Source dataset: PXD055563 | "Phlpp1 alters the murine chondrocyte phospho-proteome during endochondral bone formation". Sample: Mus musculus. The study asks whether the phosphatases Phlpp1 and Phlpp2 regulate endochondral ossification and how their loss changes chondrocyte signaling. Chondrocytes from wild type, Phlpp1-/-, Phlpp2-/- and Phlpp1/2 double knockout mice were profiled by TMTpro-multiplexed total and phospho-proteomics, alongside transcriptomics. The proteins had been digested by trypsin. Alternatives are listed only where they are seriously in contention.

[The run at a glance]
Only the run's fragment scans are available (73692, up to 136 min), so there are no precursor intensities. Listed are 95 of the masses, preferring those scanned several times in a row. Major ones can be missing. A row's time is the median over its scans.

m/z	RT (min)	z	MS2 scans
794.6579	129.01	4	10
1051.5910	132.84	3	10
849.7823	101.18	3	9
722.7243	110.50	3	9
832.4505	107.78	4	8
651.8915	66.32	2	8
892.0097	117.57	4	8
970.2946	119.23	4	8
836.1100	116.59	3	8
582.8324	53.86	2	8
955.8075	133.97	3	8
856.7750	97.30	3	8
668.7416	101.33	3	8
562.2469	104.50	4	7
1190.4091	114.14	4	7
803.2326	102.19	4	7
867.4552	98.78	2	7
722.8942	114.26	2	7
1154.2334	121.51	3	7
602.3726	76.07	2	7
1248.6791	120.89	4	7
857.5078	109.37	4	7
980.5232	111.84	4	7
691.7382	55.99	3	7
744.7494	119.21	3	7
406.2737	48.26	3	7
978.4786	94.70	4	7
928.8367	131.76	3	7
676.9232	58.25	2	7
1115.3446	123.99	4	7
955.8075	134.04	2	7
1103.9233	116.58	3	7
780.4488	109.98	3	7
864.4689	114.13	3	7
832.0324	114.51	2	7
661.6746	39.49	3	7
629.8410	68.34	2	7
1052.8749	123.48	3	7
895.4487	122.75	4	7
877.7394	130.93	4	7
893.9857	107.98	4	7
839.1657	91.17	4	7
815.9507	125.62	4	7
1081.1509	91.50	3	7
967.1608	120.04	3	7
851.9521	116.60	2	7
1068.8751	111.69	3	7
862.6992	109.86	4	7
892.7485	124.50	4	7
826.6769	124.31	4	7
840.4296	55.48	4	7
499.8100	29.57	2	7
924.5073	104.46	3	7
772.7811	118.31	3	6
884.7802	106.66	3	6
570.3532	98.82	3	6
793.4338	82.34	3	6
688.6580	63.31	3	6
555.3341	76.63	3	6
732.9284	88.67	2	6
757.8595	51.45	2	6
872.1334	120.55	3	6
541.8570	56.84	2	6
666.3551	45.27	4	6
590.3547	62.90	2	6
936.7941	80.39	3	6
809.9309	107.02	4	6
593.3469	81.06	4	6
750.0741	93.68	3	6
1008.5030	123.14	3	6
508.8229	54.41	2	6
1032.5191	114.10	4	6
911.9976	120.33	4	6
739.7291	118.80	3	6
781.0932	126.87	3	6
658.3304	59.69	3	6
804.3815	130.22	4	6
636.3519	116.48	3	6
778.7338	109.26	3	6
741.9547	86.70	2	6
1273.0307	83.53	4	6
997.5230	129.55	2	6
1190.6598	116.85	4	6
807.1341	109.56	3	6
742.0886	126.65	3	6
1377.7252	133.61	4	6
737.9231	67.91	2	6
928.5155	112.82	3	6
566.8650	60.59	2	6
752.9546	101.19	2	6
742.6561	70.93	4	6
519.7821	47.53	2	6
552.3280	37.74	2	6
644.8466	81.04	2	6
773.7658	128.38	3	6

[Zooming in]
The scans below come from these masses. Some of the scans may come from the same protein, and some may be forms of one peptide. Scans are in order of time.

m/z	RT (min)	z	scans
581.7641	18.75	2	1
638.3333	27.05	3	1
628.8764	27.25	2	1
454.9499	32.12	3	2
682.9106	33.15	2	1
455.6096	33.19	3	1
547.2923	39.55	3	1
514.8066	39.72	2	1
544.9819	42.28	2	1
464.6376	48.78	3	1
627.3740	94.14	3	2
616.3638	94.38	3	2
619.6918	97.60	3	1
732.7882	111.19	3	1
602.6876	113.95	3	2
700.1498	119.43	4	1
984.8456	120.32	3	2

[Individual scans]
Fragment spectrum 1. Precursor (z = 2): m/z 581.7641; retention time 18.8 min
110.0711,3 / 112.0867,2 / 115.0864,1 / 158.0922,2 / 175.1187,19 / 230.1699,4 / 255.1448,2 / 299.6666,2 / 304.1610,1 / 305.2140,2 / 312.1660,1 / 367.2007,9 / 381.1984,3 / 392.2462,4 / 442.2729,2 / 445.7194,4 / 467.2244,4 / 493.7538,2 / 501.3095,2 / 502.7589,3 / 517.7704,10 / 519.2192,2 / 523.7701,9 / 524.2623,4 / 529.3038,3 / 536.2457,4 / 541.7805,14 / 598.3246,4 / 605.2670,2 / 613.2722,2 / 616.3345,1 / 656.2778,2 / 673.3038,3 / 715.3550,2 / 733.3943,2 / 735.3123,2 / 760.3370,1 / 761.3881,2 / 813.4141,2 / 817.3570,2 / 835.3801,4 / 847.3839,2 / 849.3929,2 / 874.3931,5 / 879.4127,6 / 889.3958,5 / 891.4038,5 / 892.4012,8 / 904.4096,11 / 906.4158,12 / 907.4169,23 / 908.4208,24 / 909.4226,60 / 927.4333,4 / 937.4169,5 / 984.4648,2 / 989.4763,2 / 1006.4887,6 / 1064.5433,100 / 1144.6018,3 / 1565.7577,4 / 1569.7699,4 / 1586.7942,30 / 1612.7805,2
First choice: no peptide assigned

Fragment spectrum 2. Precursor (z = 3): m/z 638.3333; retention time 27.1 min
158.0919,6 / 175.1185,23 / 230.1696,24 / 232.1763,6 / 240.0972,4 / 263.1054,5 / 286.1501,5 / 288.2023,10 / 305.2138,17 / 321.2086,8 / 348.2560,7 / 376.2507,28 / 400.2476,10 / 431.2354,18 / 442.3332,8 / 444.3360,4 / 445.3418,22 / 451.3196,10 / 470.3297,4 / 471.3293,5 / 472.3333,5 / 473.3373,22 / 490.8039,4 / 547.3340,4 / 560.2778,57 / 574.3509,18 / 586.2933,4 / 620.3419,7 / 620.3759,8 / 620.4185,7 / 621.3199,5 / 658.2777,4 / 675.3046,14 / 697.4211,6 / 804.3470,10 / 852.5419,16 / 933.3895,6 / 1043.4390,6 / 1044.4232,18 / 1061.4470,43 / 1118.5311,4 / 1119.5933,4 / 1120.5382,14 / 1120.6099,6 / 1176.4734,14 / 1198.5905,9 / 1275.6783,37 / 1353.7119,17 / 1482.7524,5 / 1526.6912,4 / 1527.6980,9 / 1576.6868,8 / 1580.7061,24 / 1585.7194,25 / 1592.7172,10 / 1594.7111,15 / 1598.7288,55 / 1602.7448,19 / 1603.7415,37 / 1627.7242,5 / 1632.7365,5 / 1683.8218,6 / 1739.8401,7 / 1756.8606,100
First choice: [TMTpro]-K[TMTpro]DQEEDEQQR
How sure: confident
From: Rab GTPase-binding effector protein 1 (Rabep1, O35551)
Peak assignments:
- 560.2778: y(4)
- 1061.4470: y(8)
- 175.1185: y(1)
- 1044.4232: y(8)-NH3
- 431.2354: y(3)
- 1353.7119: b(6)
- 305.2138: cleaved tag
- 852.5419: b(2)
- 675.3046: y(5)
- 1176.4734: y(9)
- 804.3470: y(6)
- 158.0919: y(1)-NH3
- 933.3895: y(7)
- 1043.4390: y(8)-H2O
- 286.1501: y(2)-NH3
- 1482.7524: b(7)
- 658.2777: y(5)-NH3
- 490.8039: b(3) 2+

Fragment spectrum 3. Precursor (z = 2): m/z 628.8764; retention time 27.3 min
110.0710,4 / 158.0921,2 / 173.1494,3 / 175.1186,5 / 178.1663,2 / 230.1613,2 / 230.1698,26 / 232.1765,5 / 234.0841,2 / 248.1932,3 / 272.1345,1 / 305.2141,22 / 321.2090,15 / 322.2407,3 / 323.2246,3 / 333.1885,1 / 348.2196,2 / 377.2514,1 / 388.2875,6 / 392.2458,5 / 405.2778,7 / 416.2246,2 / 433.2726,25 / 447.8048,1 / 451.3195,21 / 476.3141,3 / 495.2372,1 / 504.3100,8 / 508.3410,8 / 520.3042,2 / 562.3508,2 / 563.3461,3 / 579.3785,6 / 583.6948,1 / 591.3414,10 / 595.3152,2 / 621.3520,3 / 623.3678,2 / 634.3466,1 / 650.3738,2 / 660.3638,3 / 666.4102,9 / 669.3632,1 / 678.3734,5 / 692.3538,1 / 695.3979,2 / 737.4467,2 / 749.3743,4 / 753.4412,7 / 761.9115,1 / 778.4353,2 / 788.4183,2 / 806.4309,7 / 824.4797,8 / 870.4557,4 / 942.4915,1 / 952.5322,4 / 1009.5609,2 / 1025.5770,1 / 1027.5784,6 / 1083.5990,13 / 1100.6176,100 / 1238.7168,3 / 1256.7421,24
First choice: [TMTpro]-QTGSGAK[TMTpro]
How sure: leaning
From: Serine and arginine-rich splicing factor 12 (Srsf12, A3KG57), if the peptide is right
Peak assignments:
- 433.2726: b(1)
- 1256.7421: parent
- 305.2141: cleaved tag
- 451.3195: y(1)
- 591.3414: b(3)
- 666.4102: y(4)
- 824.4797: y(6)
- 405.2778: a(1)
- 806.4309: b(6)
- 579.3785: y(3)
- 678.3734: b(4)
- 563.3461: a(3)
- 660.3638: b(4)-H2O
- 778.4353: a(6)
- 562.3508: y(3)-NH3
- 650.3738: a(4)
- 788.4183: b(6)-H2O

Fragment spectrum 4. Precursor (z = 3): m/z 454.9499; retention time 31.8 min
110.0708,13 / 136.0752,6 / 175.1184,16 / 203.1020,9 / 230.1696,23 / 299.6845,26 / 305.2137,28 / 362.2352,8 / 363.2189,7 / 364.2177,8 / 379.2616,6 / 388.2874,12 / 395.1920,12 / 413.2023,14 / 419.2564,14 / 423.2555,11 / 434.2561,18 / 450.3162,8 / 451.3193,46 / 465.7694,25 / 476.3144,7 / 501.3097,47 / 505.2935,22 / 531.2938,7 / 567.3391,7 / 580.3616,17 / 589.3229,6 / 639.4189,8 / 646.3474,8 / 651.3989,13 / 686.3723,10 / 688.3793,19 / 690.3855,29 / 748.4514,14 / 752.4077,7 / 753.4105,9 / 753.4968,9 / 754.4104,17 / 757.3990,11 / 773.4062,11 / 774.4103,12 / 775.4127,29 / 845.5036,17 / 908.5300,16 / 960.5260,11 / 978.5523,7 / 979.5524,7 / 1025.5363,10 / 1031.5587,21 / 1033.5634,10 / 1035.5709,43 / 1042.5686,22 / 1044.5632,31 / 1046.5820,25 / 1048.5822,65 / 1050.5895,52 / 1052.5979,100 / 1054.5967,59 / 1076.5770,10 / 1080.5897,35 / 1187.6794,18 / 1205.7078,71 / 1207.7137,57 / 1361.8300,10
First choice: [TMTpro]-GRPPAEK[TMTpro]
How sure: confident
From: SWI/SNF-related matrix-associated actin-dependent regulator of chromatin subfamily A member 4 (Smarca4, Q3TKT4) (or a close relative)
Peak assignments:
- 501.3097: y(6) 2+
- 451.3193: y(1)
- 305.2137: cleaved tag
- 299.6845: b(3)-NH3 2+
- 845.5036: y(5)
- 580.3616: y(2)
- 748.4514: y(4)
- 651.3989: y(3)
- 423.2555: y(5) 2+
- 362.2352: b(1)

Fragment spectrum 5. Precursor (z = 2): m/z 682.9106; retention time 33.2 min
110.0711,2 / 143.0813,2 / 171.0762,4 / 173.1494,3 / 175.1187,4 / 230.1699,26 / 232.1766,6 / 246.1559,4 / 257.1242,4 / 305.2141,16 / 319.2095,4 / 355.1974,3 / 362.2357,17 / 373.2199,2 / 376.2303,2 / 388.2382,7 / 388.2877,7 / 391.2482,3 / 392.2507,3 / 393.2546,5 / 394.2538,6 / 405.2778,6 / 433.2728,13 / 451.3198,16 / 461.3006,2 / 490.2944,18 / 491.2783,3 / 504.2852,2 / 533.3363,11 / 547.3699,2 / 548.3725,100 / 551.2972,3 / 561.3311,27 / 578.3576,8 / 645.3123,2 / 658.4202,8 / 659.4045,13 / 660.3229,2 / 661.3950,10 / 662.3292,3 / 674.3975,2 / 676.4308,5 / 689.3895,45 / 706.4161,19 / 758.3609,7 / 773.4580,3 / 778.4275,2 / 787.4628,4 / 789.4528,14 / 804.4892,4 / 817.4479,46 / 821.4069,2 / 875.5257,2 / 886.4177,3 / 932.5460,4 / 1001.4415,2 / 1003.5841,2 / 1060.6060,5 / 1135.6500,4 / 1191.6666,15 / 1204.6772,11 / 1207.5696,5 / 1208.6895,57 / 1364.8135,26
First choice: [TMTpro]-GAGAQQPK[TMTpro]
How sure: confident
From: Ribosomal RNA processing protein 1 homolog A (Rrp1, P56183)
Peak assignments:
- 548.3725: y(2)
- 817.4479: b(6)
- 689.3895: b(5)
- 561.3311: b(4)
- 1364.8135: parent
- 490.2944: b(3)
- 362.2357: b(1)
- 305.2141: cleaved tag
- 451.3198: y(1)
- 789.4528: a(6)
- 433.2728: b(2)
- 659.4045: y(3)-NH3
- 533.3363: a(4)
- 661.3950: a(5)
- 658.4202: y(3)-H2O
- 405.2778: a(2)
- 676.4308: y(3)
- 787.4628: y(4)-NH3
- 257.1242: QQ internal
- 804.4892: y(4)
- 932.5460: y(6)
- 1003.5841: y(7)
- 875.5257: y(5)
- 674.3975: parent-NH3 2+

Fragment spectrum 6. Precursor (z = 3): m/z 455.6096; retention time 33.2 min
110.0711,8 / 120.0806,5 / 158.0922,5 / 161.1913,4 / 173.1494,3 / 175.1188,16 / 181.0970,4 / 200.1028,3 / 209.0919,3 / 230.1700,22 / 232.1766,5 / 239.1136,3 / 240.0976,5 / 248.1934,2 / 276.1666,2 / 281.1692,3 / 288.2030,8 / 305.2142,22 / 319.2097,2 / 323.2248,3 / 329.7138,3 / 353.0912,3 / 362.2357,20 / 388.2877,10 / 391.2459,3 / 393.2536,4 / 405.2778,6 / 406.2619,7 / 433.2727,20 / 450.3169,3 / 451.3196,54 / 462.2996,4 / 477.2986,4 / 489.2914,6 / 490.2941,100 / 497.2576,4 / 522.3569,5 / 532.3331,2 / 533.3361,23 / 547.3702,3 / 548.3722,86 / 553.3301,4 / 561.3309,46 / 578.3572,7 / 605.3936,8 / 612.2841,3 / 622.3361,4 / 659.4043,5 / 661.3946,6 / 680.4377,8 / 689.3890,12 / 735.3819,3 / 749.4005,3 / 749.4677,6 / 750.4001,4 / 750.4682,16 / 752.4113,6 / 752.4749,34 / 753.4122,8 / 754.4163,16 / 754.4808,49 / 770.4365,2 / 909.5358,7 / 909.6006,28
Same neutral mass as scan 5, in a different charge state and at about the same time. The peaks in common include that scan's b(1), b(2), b(3), b(4), b(5), y(1) and y(2).
First choice: [TMTpro]-GAGAQQPK[TMTpro]
How sure: confident
From: Ribosomal RNA processing protein 1 homolog A (Rrp1, P56183)
Peak assignments:
- 490.2941: b(3)
- 548.3722: y(2)
- 451.3196: y(1)
- 561.3309: b(4)
- 533.3361: a(4)
- 305.2142: cleaved tag
- 362.2357: b(1)
- 433.2727: b(2)
- 689.3890: b(5)
- 405.2778: a(2)
- 661.3946: a(5)
- 659.4043: y(3)-NH3
- 462.2996: a(3)
- 200.1028: AQ internal

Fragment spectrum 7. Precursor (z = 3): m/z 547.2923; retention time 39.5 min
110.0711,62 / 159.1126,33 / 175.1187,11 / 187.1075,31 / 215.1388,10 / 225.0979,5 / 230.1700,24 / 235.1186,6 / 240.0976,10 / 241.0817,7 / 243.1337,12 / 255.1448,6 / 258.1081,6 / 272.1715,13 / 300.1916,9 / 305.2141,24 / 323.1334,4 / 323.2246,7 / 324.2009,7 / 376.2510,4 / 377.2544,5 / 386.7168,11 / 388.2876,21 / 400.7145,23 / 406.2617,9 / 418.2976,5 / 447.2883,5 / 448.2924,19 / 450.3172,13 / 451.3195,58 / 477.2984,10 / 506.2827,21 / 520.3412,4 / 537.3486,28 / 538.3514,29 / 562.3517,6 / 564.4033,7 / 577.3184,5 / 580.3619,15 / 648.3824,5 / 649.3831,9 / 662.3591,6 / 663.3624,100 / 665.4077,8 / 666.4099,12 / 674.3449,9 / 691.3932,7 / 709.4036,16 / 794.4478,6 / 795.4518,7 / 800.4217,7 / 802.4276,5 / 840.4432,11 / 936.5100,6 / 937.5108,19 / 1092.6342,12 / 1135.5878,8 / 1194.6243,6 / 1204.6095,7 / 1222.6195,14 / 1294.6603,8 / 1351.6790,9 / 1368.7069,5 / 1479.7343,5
First choice: [TMTpro]-TAADHMEEK[TMTpro]
How sure: confident
From: Rab GTPase-binding effector protein 1 (Rabep1, O35551)
Peak assignments:
- 663.3624: b(4)
- 110.0711: Imm-H
- 451.3195: y(1)
- 305.2141: cleaved tag
- 400.7145: b(5) 2+
- 709.4036: y(3)
- 580.3619: y(2)
- 840.4432: y(4)
- 477.2984: b(2)
- 406.2617: b(1)
- 691.3932: y(3)-H2O
- 800.4217: b(5)
- 562.3517: y(2)-H2O
- 258.1081: AAD internal
- 520.3412: a(3)

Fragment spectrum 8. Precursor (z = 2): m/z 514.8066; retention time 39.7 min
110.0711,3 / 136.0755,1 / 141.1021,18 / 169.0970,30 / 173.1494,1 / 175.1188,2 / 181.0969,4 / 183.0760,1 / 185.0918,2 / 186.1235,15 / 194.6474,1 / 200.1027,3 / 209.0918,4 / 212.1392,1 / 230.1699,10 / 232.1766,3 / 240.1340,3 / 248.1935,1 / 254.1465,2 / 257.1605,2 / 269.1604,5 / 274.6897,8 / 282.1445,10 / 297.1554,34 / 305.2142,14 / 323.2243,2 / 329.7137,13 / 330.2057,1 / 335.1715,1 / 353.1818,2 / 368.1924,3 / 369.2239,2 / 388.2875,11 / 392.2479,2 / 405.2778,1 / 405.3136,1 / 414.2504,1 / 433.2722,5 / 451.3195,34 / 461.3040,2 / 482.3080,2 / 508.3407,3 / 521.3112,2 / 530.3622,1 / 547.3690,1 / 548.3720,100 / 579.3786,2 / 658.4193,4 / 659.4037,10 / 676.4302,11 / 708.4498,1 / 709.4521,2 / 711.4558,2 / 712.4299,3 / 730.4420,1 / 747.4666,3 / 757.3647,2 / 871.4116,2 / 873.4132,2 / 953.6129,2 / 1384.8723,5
First choice: [Acetyl]-AAPAQPK[TMTpro]
How sure: confident
From: RNA helicase aquarius (Aqr, Q8CFQ3)
Peak assignments:
- 548.3720: y(2)
- 451.3195: y(1)
- 297.1554: PAQ internal
- 169.0970: AP internal
- 141.1021: AP-CO internal
- 305.2142: cleaved tag
- 676.4302: y(3)
- 282.1445: b(3)
- 659.4037: y(3)-NH3
- 658.4193: y(3)-H2O
- 240.1340: APA internal
- 200.1027: AQ internal
- 747.4666: y(4)
- 368.1924: APAQ internal
- 185.0918: b(2)
- 353.1818: b(4)
- 254.1465: a(3)
- 335.1715: b(4)-H2O
- 530.3622: y(2)-H2O
- 730.4420: y(4)-NH3
- 414.2504: y(5)-NH3 2+

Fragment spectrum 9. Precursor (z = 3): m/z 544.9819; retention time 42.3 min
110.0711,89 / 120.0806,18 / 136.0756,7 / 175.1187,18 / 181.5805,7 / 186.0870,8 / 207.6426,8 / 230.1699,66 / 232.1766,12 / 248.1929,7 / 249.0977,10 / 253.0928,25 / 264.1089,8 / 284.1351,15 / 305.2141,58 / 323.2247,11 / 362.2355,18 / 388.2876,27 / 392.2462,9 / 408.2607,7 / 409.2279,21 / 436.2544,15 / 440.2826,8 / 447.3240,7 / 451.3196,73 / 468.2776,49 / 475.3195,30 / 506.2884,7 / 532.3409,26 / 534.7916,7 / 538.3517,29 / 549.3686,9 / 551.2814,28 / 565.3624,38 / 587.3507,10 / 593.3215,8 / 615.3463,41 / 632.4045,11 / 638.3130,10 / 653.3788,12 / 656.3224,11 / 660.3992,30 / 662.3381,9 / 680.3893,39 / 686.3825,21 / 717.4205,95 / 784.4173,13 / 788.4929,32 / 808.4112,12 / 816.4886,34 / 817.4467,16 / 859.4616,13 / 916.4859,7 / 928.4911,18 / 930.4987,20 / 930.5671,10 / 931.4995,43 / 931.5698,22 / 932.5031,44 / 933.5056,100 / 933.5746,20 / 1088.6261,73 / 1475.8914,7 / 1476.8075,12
First choice: [TMTpro]-GLGQGVHDNK[TMTpro]
How sure: confident
From: Alpha-mannosidase 2 (Man2a1, P27046)
Peak assignments:
- 717.4205: b(5)
- 110.0711: Imm-H
- 451.3196: y(1)
- 305.2141: cleaved tag
- 680.3893: y(3)
- 565.3624: y(2)
- 816.4886: b(6)
- 788.4929: a(6)
- 660.3992: b(4)
- 475.3195: b(2)
- 532.3409: b(3)
- 409.2279: y(4) 2+
- 362.2355: b(1)
- 817.4467: y(4)
- 632.4045: a(4)
- 447.3240: a(2)
- 534.7916: b(8) 2+

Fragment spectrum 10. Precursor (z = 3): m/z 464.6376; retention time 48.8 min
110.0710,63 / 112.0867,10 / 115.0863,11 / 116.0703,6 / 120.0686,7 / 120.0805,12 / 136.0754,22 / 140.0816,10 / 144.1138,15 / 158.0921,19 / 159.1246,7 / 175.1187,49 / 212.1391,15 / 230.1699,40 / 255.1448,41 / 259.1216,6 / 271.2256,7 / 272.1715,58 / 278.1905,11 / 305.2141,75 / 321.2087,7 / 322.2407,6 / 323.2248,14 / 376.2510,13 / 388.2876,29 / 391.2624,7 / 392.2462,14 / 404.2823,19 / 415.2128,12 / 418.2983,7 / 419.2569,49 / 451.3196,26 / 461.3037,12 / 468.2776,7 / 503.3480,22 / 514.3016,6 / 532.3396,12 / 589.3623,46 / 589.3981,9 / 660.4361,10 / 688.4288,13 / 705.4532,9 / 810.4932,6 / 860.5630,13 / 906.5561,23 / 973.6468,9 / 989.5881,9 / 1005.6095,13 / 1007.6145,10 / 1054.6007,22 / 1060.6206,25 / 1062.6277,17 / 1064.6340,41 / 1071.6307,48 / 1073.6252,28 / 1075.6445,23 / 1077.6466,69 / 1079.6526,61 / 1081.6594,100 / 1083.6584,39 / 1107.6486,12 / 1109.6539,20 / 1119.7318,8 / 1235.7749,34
First choice: [TMTpro]-NLGVK[TMTpro]PR
How sure: confident
From: Alpha-mannosidase 2 (Man2a1, P27046)
Peak assignments:
- 305.2141: cleaved tag
- 272.1715: y(2)
- 419.2569: b(1)
- 175.1187: y(1)
- 589.3623: b(3)
- 255.1448: y(2)-NH3
- 158.0921: y(1)-NH3
- 688.4288: b(4)
- 860.5630: y(5)
- 532.3396: b(2)
- 112.0867: Imm-R-NH3
- 660.4361: a(4)
- 973.6468: y(6)
- 589.3981: GVK[TMTpro] internal
- 391.2624: a(1)

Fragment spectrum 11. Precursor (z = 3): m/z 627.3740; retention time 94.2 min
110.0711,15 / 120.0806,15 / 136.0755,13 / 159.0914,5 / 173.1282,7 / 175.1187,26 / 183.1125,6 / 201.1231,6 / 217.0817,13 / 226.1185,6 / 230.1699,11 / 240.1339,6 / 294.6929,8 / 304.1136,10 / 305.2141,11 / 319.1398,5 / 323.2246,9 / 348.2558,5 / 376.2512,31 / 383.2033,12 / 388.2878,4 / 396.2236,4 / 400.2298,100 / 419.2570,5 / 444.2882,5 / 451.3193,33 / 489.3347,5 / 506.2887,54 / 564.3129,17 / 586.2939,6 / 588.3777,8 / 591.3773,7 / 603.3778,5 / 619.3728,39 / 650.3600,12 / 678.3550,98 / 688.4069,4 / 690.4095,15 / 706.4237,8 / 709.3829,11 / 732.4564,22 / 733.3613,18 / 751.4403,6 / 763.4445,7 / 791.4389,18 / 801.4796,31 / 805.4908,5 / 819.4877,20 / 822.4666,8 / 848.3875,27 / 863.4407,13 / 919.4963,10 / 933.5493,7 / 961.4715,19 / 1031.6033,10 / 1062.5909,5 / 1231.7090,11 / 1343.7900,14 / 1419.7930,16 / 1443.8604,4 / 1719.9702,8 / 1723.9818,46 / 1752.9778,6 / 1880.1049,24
First choice: [TMTpro]-RPFIEQVGLVYVR
How sure: fairly confident
From: RNA helicase aquarius (Aqr, Q8CFQ3)
Peak assignments:
- 175.1187: y(1)
- 1880.1049: parent
- 1419.7930: y(12)
- 120.0806: Imm-F
- 136.0755: Imm-Y
- 305.2141: cleaved tag
- 1231.7090: b(8)
- 706.4237: y(6)
- 933.5493: y(8)
- 805.4908: y(7)
- 1062.5909: y(9)
- 1443.8604: b(10)
- 688.4069: b(3)-NH3
Likely interfering peptide: [TMTpro]-AMGNLQIDFADPQR [z=3] - y(3) 400.2298, b(3) 564.3129, y(5) 586.2939, b(4) 678.3550, y(6) 733.3613, b(5) 791.4389, y(7) 848.3875, b(6) 919.4963, y(8) 961.4715

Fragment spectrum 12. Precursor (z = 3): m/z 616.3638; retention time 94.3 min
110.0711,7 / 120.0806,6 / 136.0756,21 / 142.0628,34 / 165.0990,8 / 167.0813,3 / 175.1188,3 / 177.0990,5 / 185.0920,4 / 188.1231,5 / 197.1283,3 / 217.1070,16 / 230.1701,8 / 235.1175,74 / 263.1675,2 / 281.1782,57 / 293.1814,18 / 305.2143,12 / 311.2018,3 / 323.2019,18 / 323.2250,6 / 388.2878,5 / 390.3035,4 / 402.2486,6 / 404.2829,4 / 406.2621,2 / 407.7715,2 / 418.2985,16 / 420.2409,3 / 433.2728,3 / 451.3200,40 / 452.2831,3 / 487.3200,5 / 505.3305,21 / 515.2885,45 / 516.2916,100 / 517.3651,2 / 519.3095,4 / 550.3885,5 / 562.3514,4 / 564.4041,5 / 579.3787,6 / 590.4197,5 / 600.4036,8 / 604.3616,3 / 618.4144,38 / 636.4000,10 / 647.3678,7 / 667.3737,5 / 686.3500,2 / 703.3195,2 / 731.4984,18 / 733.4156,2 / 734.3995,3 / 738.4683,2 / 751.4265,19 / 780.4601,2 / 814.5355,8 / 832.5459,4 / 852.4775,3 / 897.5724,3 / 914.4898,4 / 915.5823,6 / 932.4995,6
First choice: [TMTpro]-ISILTTYN[Deamidated]GQK[TMTpro]
How sure: confident
From: RNA helicase aquarius (Aqr, Q8CFQ3)
Peak assignments:
- 451.3200: y(1)
- 618.4144: b(3)
- 505.3305: b(2)
- 136.0756: Imm-Y
- 751.4265: y(4)
- 731.4984: b(4)
- 418.2985: b(1)
- 305.2143: cleaved tag
- 636.4000: y(3)
- 600.4036: b(3)-H2O
- 814.5355: b(5)-H2O
- 915.5823: b(6)-H2O
- 579.3787: y(2)
- 487.3200: b(2)-H2O
- 590.4197: a(3)
- 562.3514: y(2)-NH3
- 390.3035: a(1)
- 914.4898: y(5)
- 832.5459: b(5)
- 734.3995: y(4)-NH3
- 733.4156: y(4)-H2O

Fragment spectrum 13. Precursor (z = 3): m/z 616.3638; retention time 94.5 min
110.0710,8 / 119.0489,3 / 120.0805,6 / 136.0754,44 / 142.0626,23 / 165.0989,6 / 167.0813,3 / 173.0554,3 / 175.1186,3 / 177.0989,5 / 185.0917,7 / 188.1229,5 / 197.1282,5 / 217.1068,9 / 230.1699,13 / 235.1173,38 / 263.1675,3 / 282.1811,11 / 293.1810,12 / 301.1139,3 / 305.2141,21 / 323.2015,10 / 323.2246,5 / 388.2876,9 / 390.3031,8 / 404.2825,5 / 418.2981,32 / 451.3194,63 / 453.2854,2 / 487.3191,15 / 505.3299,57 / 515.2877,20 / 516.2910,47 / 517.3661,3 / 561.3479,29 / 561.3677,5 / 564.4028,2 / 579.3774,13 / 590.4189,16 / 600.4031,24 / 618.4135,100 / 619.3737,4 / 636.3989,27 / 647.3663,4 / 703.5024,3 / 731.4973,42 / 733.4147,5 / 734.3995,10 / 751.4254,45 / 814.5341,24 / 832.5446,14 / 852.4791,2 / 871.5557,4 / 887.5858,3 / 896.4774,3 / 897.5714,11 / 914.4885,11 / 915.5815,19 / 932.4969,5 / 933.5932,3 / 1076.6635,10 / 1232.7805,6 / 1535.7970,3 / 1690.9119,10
The same precursor as scan 12 and at about the same time. The peaks in common include that scan's b(3), b(4), b(5), y(1), y(2), y(3), y(4) and y(5).
First choice: [TMTpro]-ISILTTYN[Deamidated]GQK[TMTpro]
How sure: confident
From: RNA helicase aquarius (Aqr, Q8CFQ3)
Peak assignments:
- 618.4135: b(3)
- 451.3194: y(1)
- 505.3299: b(2)
- 751.4254: y(4)
- 136.0754: Imm-Y
- 731.4973: b(4)
- 418.2981: b(1)
- 636.3989: y(3)
- 600.4031: b(3)-H2O
- 814.5341: b(5)-H2O
- 305.2141: cleaved tag
- 915.5815: b(6)-H2O
- 590.4189: a(3)
- 487.3191: b(2)-H2O
- 832.5446: b(5)
- 579.3774: y(2)
- 914.4885: y(5)
- 734.3995: y(4)-NH3
- 390.3031: a(1)
- 561.3677: y(2)-H2O
- 733.4147: y(4)-H2O
- 619.3737: y(3)-NH3
- 703.5024: a(4)
- 933.5932: b(6)
- 301.1139: N[Deamidated]GQ internal
- 173.0554: N[Deamidated]G internal

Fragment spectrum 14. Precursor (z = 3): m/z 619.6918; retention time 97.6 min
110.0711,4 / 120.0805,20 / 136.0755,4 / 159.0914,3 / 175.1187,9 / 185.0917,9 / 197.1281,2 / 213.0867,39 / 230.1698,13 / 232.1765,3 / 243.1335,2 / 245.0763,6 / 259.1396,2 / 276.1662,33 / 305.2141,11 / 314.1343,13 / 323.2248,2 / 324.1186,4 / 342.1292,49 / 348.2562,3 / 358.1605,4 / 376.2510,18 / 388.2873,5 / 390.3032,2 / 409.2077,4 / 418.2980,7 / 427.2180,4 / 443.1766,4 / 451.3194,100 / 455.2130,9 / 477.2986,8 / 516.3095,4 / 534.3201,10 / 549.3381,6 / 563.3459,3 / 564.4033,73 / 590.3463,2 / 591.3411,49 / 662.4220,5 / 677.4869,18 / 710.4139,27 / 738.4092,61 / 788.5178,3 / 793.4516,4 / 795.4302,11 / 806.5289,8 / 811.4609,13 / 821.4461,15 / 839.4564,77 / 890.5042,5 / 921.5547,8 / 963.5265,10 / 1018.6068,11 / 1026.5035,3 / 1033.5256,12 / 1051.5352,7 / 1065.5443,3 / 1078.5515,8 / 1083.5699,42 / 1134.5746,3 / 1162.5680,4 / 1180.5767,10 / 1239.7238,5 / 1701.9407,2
First choice: [TMTpro]-ATGGFTPDELLK[TMTpro]
How sure: confident
From: Ribosomal RNA processing protein 1 homolog A (Rrp1, P56183)
Peak assignments:
- 451.3194: y(1)
- 839.4564: b(6)
- 564.4033: y(2)
- 738.4092: b(5)
- 342.1292: PDE internal
- 591.3411: b(4)
- 213.0867: PD internal
- 710.4139: a(5)
- 120.0805: Imm-F
- 677.4869: y(3)
- 376.2510: b(1)
- 821.4461: b(6)-H2O
- 314.1343: TPD internal
- 811.4609: a(6)
- 1033.5256: b(8)-H2O
- 305.2141: cleaved tag
- 1018.6068: y(6)
- 1180.5767: b(9)
- 534.3201: b(3)
- 455.2130: PDEL internal
- 185.0917: PD-CO internal
- 806.5289: y(4)
- 921.5547: y(5)
- 477.2986: b(2)
- 1051.5352: b(8)
- 245.0763: DE internal
- 358.1605: DEL internal
- 324.1186: PDE-H2O internal
- 516.3095: b(3)-H2O
- 1162.5680: b(9)-H2O
- 443.1766: TPDE internal
- 788.5178: y(4)-H2O
- 348.2562: a(1)
- 563.3459: a(4)
- 243.1335: EL internal

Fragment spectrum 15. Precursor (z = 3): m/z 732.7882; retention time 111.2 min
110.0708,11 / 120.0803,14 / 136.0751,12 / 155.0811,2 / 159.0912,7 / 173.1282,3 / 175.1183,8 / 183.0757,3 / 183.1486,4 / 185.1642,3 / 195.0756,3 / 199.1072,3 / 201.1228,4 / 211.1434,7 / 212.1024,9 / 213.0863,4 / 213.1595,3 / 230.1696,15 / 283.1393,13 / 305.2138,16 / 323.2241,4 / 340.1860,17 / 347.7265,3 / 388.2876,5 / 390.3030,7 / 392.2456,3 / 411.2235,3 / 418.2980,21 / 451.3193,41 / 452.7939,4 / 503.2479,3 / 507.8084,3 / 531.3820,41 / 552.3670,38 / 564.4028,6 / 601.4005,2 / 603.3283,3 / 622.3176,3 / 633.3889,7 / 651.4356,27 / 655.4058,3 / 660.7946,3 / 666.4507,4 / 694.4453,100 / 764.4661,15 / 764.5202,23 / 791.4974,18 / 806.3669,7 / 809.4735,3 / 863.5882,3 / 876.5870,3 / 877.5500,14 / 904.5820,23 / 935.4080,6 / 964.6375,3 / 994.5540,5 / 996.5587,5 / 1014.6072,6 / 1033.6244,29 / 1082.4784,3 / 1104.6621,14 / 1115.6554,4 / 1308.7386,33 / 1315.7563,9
First choice: [TMTpro]-IIYPLEAQTVIVTK[TMTpro]
How sure: confident
From: Brother of CDO (Boc, Q6AZB0)
Peak assignments:
- 694.4453: b(3)
- 531.3820: b(2)
- 451.3193: y(1)
- 552.3670: y(2)
- 1033.6244: b(6)
- 651.4356: y(3)
- 904.5820: b(5)
- 764.5202: y(4)
- 418.2980: b(1)
- 791.4974: b(4)
- 340.1860: PLE internal
- 305.2138: cleaved tag
- 1104.6621: b(7)
- 136.0751: Imm-Y
- 1315.7563: b(9)-H2O
- 211.1434: PL internal
- 390.3030: a(1)
- 183.1486: PL-CO internal
- 666.4507: a(3)
- 201.1228: TV internal
- 964.6375: y(6)
- 185.1642: VI-CO internal
- 863.5882: y(5)
- 503.2479: YPLE internal
- 411.2235: PLEA internal
- 173.1282: TV-CO internal
- 213.1595: VI internal
- 876.5870: a(5)

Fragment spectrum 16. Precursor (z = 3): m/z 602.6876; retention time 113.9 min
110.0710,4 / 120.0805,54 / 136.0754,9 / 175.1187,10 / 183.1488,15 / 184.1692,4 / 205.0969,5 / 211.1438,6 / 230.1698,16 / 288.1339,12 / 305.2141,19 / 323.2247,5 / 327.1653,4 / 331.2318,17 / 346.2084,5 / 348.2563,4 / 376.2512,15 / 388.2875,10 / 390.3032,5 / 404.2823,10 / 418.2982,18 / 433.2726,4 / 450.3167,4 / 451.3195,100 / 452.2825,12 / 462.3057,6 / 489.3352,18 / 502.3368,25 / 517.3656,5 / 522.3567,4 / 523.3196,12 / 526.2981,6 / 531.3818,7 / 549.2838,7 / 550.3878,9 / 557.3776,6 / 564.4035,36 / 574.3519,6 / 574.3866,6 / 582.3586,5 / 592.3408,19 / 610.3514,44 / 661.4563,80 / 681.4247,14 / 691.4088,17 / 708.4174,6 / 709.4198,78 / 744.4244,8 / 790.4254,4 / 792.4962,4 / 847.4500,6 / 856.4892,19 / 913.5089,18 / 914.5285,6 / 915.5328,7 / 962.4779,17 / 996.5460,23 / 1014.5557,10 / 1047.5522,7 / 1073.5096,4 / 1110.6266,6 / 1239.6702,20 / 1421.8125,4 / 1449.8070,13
First choice: [TMTpro]-FASVFGTMPLK[TMTpro]
How sure: confident
From: Exostosin-2 (Ext2, P70428)
Peak assignments:
- 451.3195: y(1)
- 661.4563: y(3)
- 709.4198: b(4)
- 120.0805: Imm-F
- 610.3514: b(3)
- 564.4035: y(2)
- 996.5460: b(7)-H2O
- 592.3408: b(3)-H2O
- 856.4892: b(5)
- 305.2141: cleaved tag
- 913.5089: b(6)
- 691.4088: b(4)-H2O
- 331.2318: y(3) 2+
- 183.1488: PL-CO internal
- 681.4247: a(4)
- 452.2825: b(1)
- 523.3196: b(2)
- 1014.5557: b(7)
- 211.1438: PL internal
- 205.0969: FG internal
- 582.3586: a(3)
- 792.4962: y(4)

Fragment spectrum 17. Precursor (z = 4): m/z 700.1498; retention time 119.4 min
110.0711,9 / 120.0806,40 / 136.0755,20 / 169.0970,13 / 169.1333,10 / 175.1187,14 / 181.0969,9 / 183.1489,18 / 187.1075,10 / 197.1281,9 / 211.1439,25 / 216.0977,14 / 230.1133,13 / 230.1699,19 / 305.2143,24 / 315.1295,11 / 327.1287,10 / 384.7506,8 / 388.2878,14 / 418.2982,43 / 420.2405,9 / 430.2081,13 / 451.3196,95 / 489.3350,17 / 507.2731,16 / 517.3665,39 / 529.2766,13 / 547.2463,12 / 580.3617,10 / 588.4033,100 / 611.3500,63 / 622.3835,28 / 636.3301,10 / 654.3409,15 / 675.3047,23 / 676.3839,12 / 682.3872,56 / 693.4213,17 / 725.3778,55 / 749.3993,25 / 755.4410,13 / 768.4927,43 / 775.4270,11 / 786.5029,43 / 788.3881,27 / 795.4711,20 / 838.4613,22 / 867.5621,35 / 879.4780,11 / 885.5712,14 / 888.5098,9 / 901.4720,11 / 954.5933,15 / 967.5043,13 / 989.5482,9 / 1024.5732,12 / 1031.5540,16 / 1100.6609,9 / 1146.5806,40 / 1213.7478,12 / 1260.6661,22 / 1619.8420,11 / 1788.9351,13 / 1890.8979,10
First choice: [TMTpro]-IVAPTVSQINAEFVTQLAC[Carbamidomethyl]K[TMTpro]
How sure: confident
From: RNA helicase aquarius (Aqr, Q8CFQ3)
Peak assignments:
- 588.4033: b(3)
- 451.3196: y(1)
- 611.3500: y(2)
- 682.3872: y(3)
- 786.5029: b(5)
- 418.2982: b(1)
- 768.4927: b(5)-H2O
- 120.0806: Imm-F
- 517.3665: b(2)
- 867.5621: b(6)-H2O
- 305.2143: cleaved tag
- 795.4711: y(4)
- 954.5933: b(7)-H2O
- 885.5712: b(6)
- 216.0977: SQ internal
- 230.1133: TQ internal
- 169.0970: AP internal
- 1024.5732: y(6)
- 1213.7478: b(9)
- 315.1295: NAE internal
- 187.1075: VS internal
- 1100.6609: b(8)

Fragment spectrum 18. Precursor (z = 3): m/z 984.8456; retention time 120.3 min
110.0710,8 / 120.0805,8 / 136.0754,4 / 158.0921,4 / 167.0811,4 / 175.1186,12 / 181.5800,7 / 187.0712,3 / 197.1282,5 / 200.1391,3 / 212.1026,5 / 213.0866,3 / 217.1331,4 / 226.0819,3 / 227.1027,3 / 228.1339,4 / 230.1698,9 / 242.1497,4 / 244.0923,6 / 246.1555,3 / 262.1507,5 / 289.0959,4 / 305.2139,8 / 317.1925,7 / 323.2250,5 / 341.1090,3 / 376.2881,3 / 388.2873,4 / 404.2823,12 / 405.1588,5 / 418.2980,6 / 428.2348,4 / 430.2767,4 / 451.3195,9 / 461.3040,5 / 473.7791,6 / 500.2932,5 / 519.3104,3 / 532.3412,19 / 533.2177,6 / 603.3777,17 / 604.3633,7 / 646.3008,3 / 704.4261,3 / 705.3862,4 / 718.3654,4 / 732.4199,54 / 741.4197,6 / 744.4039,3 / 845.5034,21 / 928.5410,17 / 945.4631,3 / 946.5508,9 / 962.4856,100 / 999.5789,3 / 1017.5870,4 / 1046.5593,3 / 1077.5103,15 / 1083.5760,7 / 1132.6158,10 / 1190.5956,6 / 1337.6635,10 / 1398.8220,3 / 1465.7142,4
First choice: [TMTpro]-VGAAELTADQNLQFIDPFC[Carbamidomethyl]QIAAR
How sure: confident
From: Ribosomal RNA processing protein 1 homolog A (Rrp1, P56183)
Peak assignments:
- 962.4856: y(8)
- 732.4199: b(5)
- 845.5034: b(6)
- 532.3412: b(3)
- 603.3777: b(4)
- 928.5410: b(7)-H2O
- 1077.5103: y(9)
- 175.1186: y(1)
- 404.2823: b(1)
- 1132.6158: b(9)
- 1337.6635: y(11)
- 946.5508: b(7)
- 305.2139: cleaved tag
- 120.0805: Imm-F
- 317.1925: y(3)
- 533.2177: PFC[Carbamidomethyl]Q internal
- 1190.5956: y(10)
- 244.0923: DQ internal
- 461.3040: b(2)
- 405.1588: PFC[Carbamidomethyl] internal
- 1017.5870: b(8)
- 242.1497: LQ internal
- 158.0921: y(1)-NH3
- 289.0959: C[Carbamidomethyl]Q internal
- 718.3654: y(6)
- 228.1339: NL internal
- 1465.7142: y(12)
- 430.2767: y(4)
- 999.5789: b(8)-H2O
- 704.4261: a(5)
- 200.1391: NL-CO internal
- 213.0866: DP internal
- 646.3008: PFC[Carbamidomethyl]QI internal
- 945.4631: y(8)-NH3
- 246.1555: y(2)
- 376.2881: a(1)
- 187.0712: AD internal

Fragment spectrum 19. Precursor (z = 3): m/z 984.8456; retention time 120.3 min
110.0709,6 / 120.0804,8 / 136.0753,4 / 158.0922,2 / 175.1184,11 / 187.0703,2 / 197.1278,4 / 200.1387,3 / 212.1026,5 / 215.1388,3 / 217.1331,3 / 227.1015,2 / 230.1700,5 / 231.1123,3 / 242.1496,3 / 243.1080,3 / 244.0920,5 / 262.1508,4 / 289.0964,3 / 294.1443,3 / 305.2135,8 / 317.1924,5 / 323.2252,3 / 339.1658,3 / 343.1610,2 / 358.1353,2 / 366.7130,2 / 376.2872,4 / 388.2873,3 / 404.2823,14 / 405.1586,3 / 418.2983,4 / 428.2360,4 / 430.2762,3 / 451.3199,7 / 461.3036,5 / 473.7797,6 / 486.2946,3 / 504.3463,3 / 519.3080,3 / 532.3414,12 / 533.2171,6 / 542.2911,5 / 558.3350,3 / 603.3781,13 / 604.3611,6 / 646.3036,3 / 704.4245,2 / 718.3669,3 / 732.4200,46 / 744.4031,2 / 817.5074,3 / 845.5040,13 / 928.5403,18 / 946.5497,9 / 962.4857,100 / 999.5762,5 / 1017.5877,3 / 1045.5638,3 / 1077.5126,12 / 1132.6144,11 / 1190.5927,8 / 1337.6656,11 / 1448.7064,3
The same precursor as scan 18 and at about the same time. The peaks in common include scan 18's y(1), y(3), y(4), y(6), y(8), y(9), y(10) and y(11).
First choice: [TMTpro]-VGAAELTADQNLQFIDPFC[Carbamidomethyl]QIAAR
How sure: confident
From: Ribosomal RNA processing protein 1 homolog A (Rrp1, P56183)
Peak assignments:
- 962.4857: y(8)
- 732.4200: b(5)
- 928.5403: b(7)-H2O
- 404.2823: b(1)
- 845.5040: b(6)
- 603.3781: b(4)
- 1077.5126: y(9)
- 532.3414: b(3)
- 1132.6144: b(9)
- 175.1184: y(1)
- 1337.6656: y(11)
- 946.5497: b(7)
- 120.0804: Imm-F
- 305.2135: cleaved tag
- 1190.5927: y(10)
- 533.2171: PFC[Carbamidomethyl]Q internal
- 317.1924: y(3)
- 244.0920: DQ internal
- 999.5762: b(8)-H2O
- 461.3036: b(2)
- 197.1278: LT-H2O internal
- 376.2872: a(1)
- 1017.5877: b(8)
- 405.1586: PFC[Carbamidomethyl] internal
- 430.2762: y(4)
- 646.3036: PFC[Carbamidomethyl]QI internal
- 718.3669: y(6)
- 817.5074: a(6)
- 289.0964: C[Carbamidomethyl]Q internal
- 215.1388: LT internal
- 243.1080: QN internal
- 504.3463: a(3)
- 242.1496: LQ internal
- 558.3350: y(5)
- 1448.7064: y(12)-NH3
- 358.1353: DQN internal
- 704.4245: a(5)
- 187.0703: AD internal
- 158.0922: y(1)-NH3

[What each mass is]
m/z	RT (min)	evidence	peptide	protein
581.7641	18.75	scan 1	unknown	-
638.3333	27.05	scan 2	[TMTpro]-K[TMTpro]DQEEDEQQR	Rabep1
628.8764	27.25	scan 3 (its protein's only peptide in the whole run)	[TMTpro]-QTGSGAK[TMTpro] (uncertain)	Srsf12, if the peptide is right (rests on one peptide)
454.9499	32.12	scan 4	[TMTpro]-GRPPAEK[TMTpro]	Smarca4 (or a close relative)
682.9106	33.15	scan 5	[TMTpro]-GAGAQQPK[TMTpro]	Rrp1
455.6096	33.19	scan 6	[TMTpro]-GAGAQQPK[TMTpro]	Rrp1
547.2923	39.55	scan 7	[TMTpro]-TAADHMEEK[TMTpro]	Rabep1
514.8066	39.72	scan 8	[Acetyl]-AAPAQPK[TMTpro]	Aqr
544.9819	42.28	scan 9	[TMTpro]-GLGQGVHDNK[TMTpro]	Man2a1
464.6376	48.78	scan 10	[TMTpro]-NLGVK[TMTpro]PR	Man2a1
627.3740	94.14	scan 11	[TMTpro]-RPFIEQVGLVYVR	Aqr
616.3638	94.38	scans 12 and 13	[TMTpro]-ISILTTYN[Deamidated]GQK[TMTpro]	Aqr
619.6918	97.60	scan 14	[TMTpro]-ATGGFTPDELLK[TMTpro]	Rrp1
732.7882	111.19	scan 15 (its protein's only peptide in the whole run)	[TMTpro]-IIYPLEAQTVIVTK[TMTpro]	Boc (rests on one peptide)
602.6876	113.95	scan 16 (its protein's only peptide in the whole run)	[TMTpro]-FASVFGTMPLK[TMTpro]	Ext2 (rests on one peptide)
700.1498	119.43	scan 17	[TMTpro]-IVAPTVSQINAEFVTQLAC[Carbamidomethyl]K[TMTpro]	Aqr
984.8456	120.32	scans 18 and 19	[TMTpro]-VGAAELTADQNLQFIDPFC[Carbamidomethyl]QIAAR	Rrp1

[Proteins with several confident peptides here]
- Scans 2 and 7: 2 peptides of Rab GTPase-binding effector protein 1 (Rabep1, O35551). These scans cover residues 319-328 and 693-701 of its 862 residues.
- Scans 5, 6, 14, 18 and 19: 3 peptides of Ribosomal RNA processing protein 1 homolog A (Rrp1, P56183). These scans cover residues 43-54, 180-203 and 477-484 of its 494 residues.
- Scans 8, 11, 12, 13 and 17: 4 peptides of RNA helicase aquarius (Aqr, Q8CFQ3). These scans cover residues 2-8, 10-29, 581-593 and 1228-1238 of its 1481 residues.
- Scans 9 and 10: 2 peptides of Alpha-mannosidase 2 (Man2a1, P27046). These scans cover residues 276-282 and 966-975 of its 1150 residues.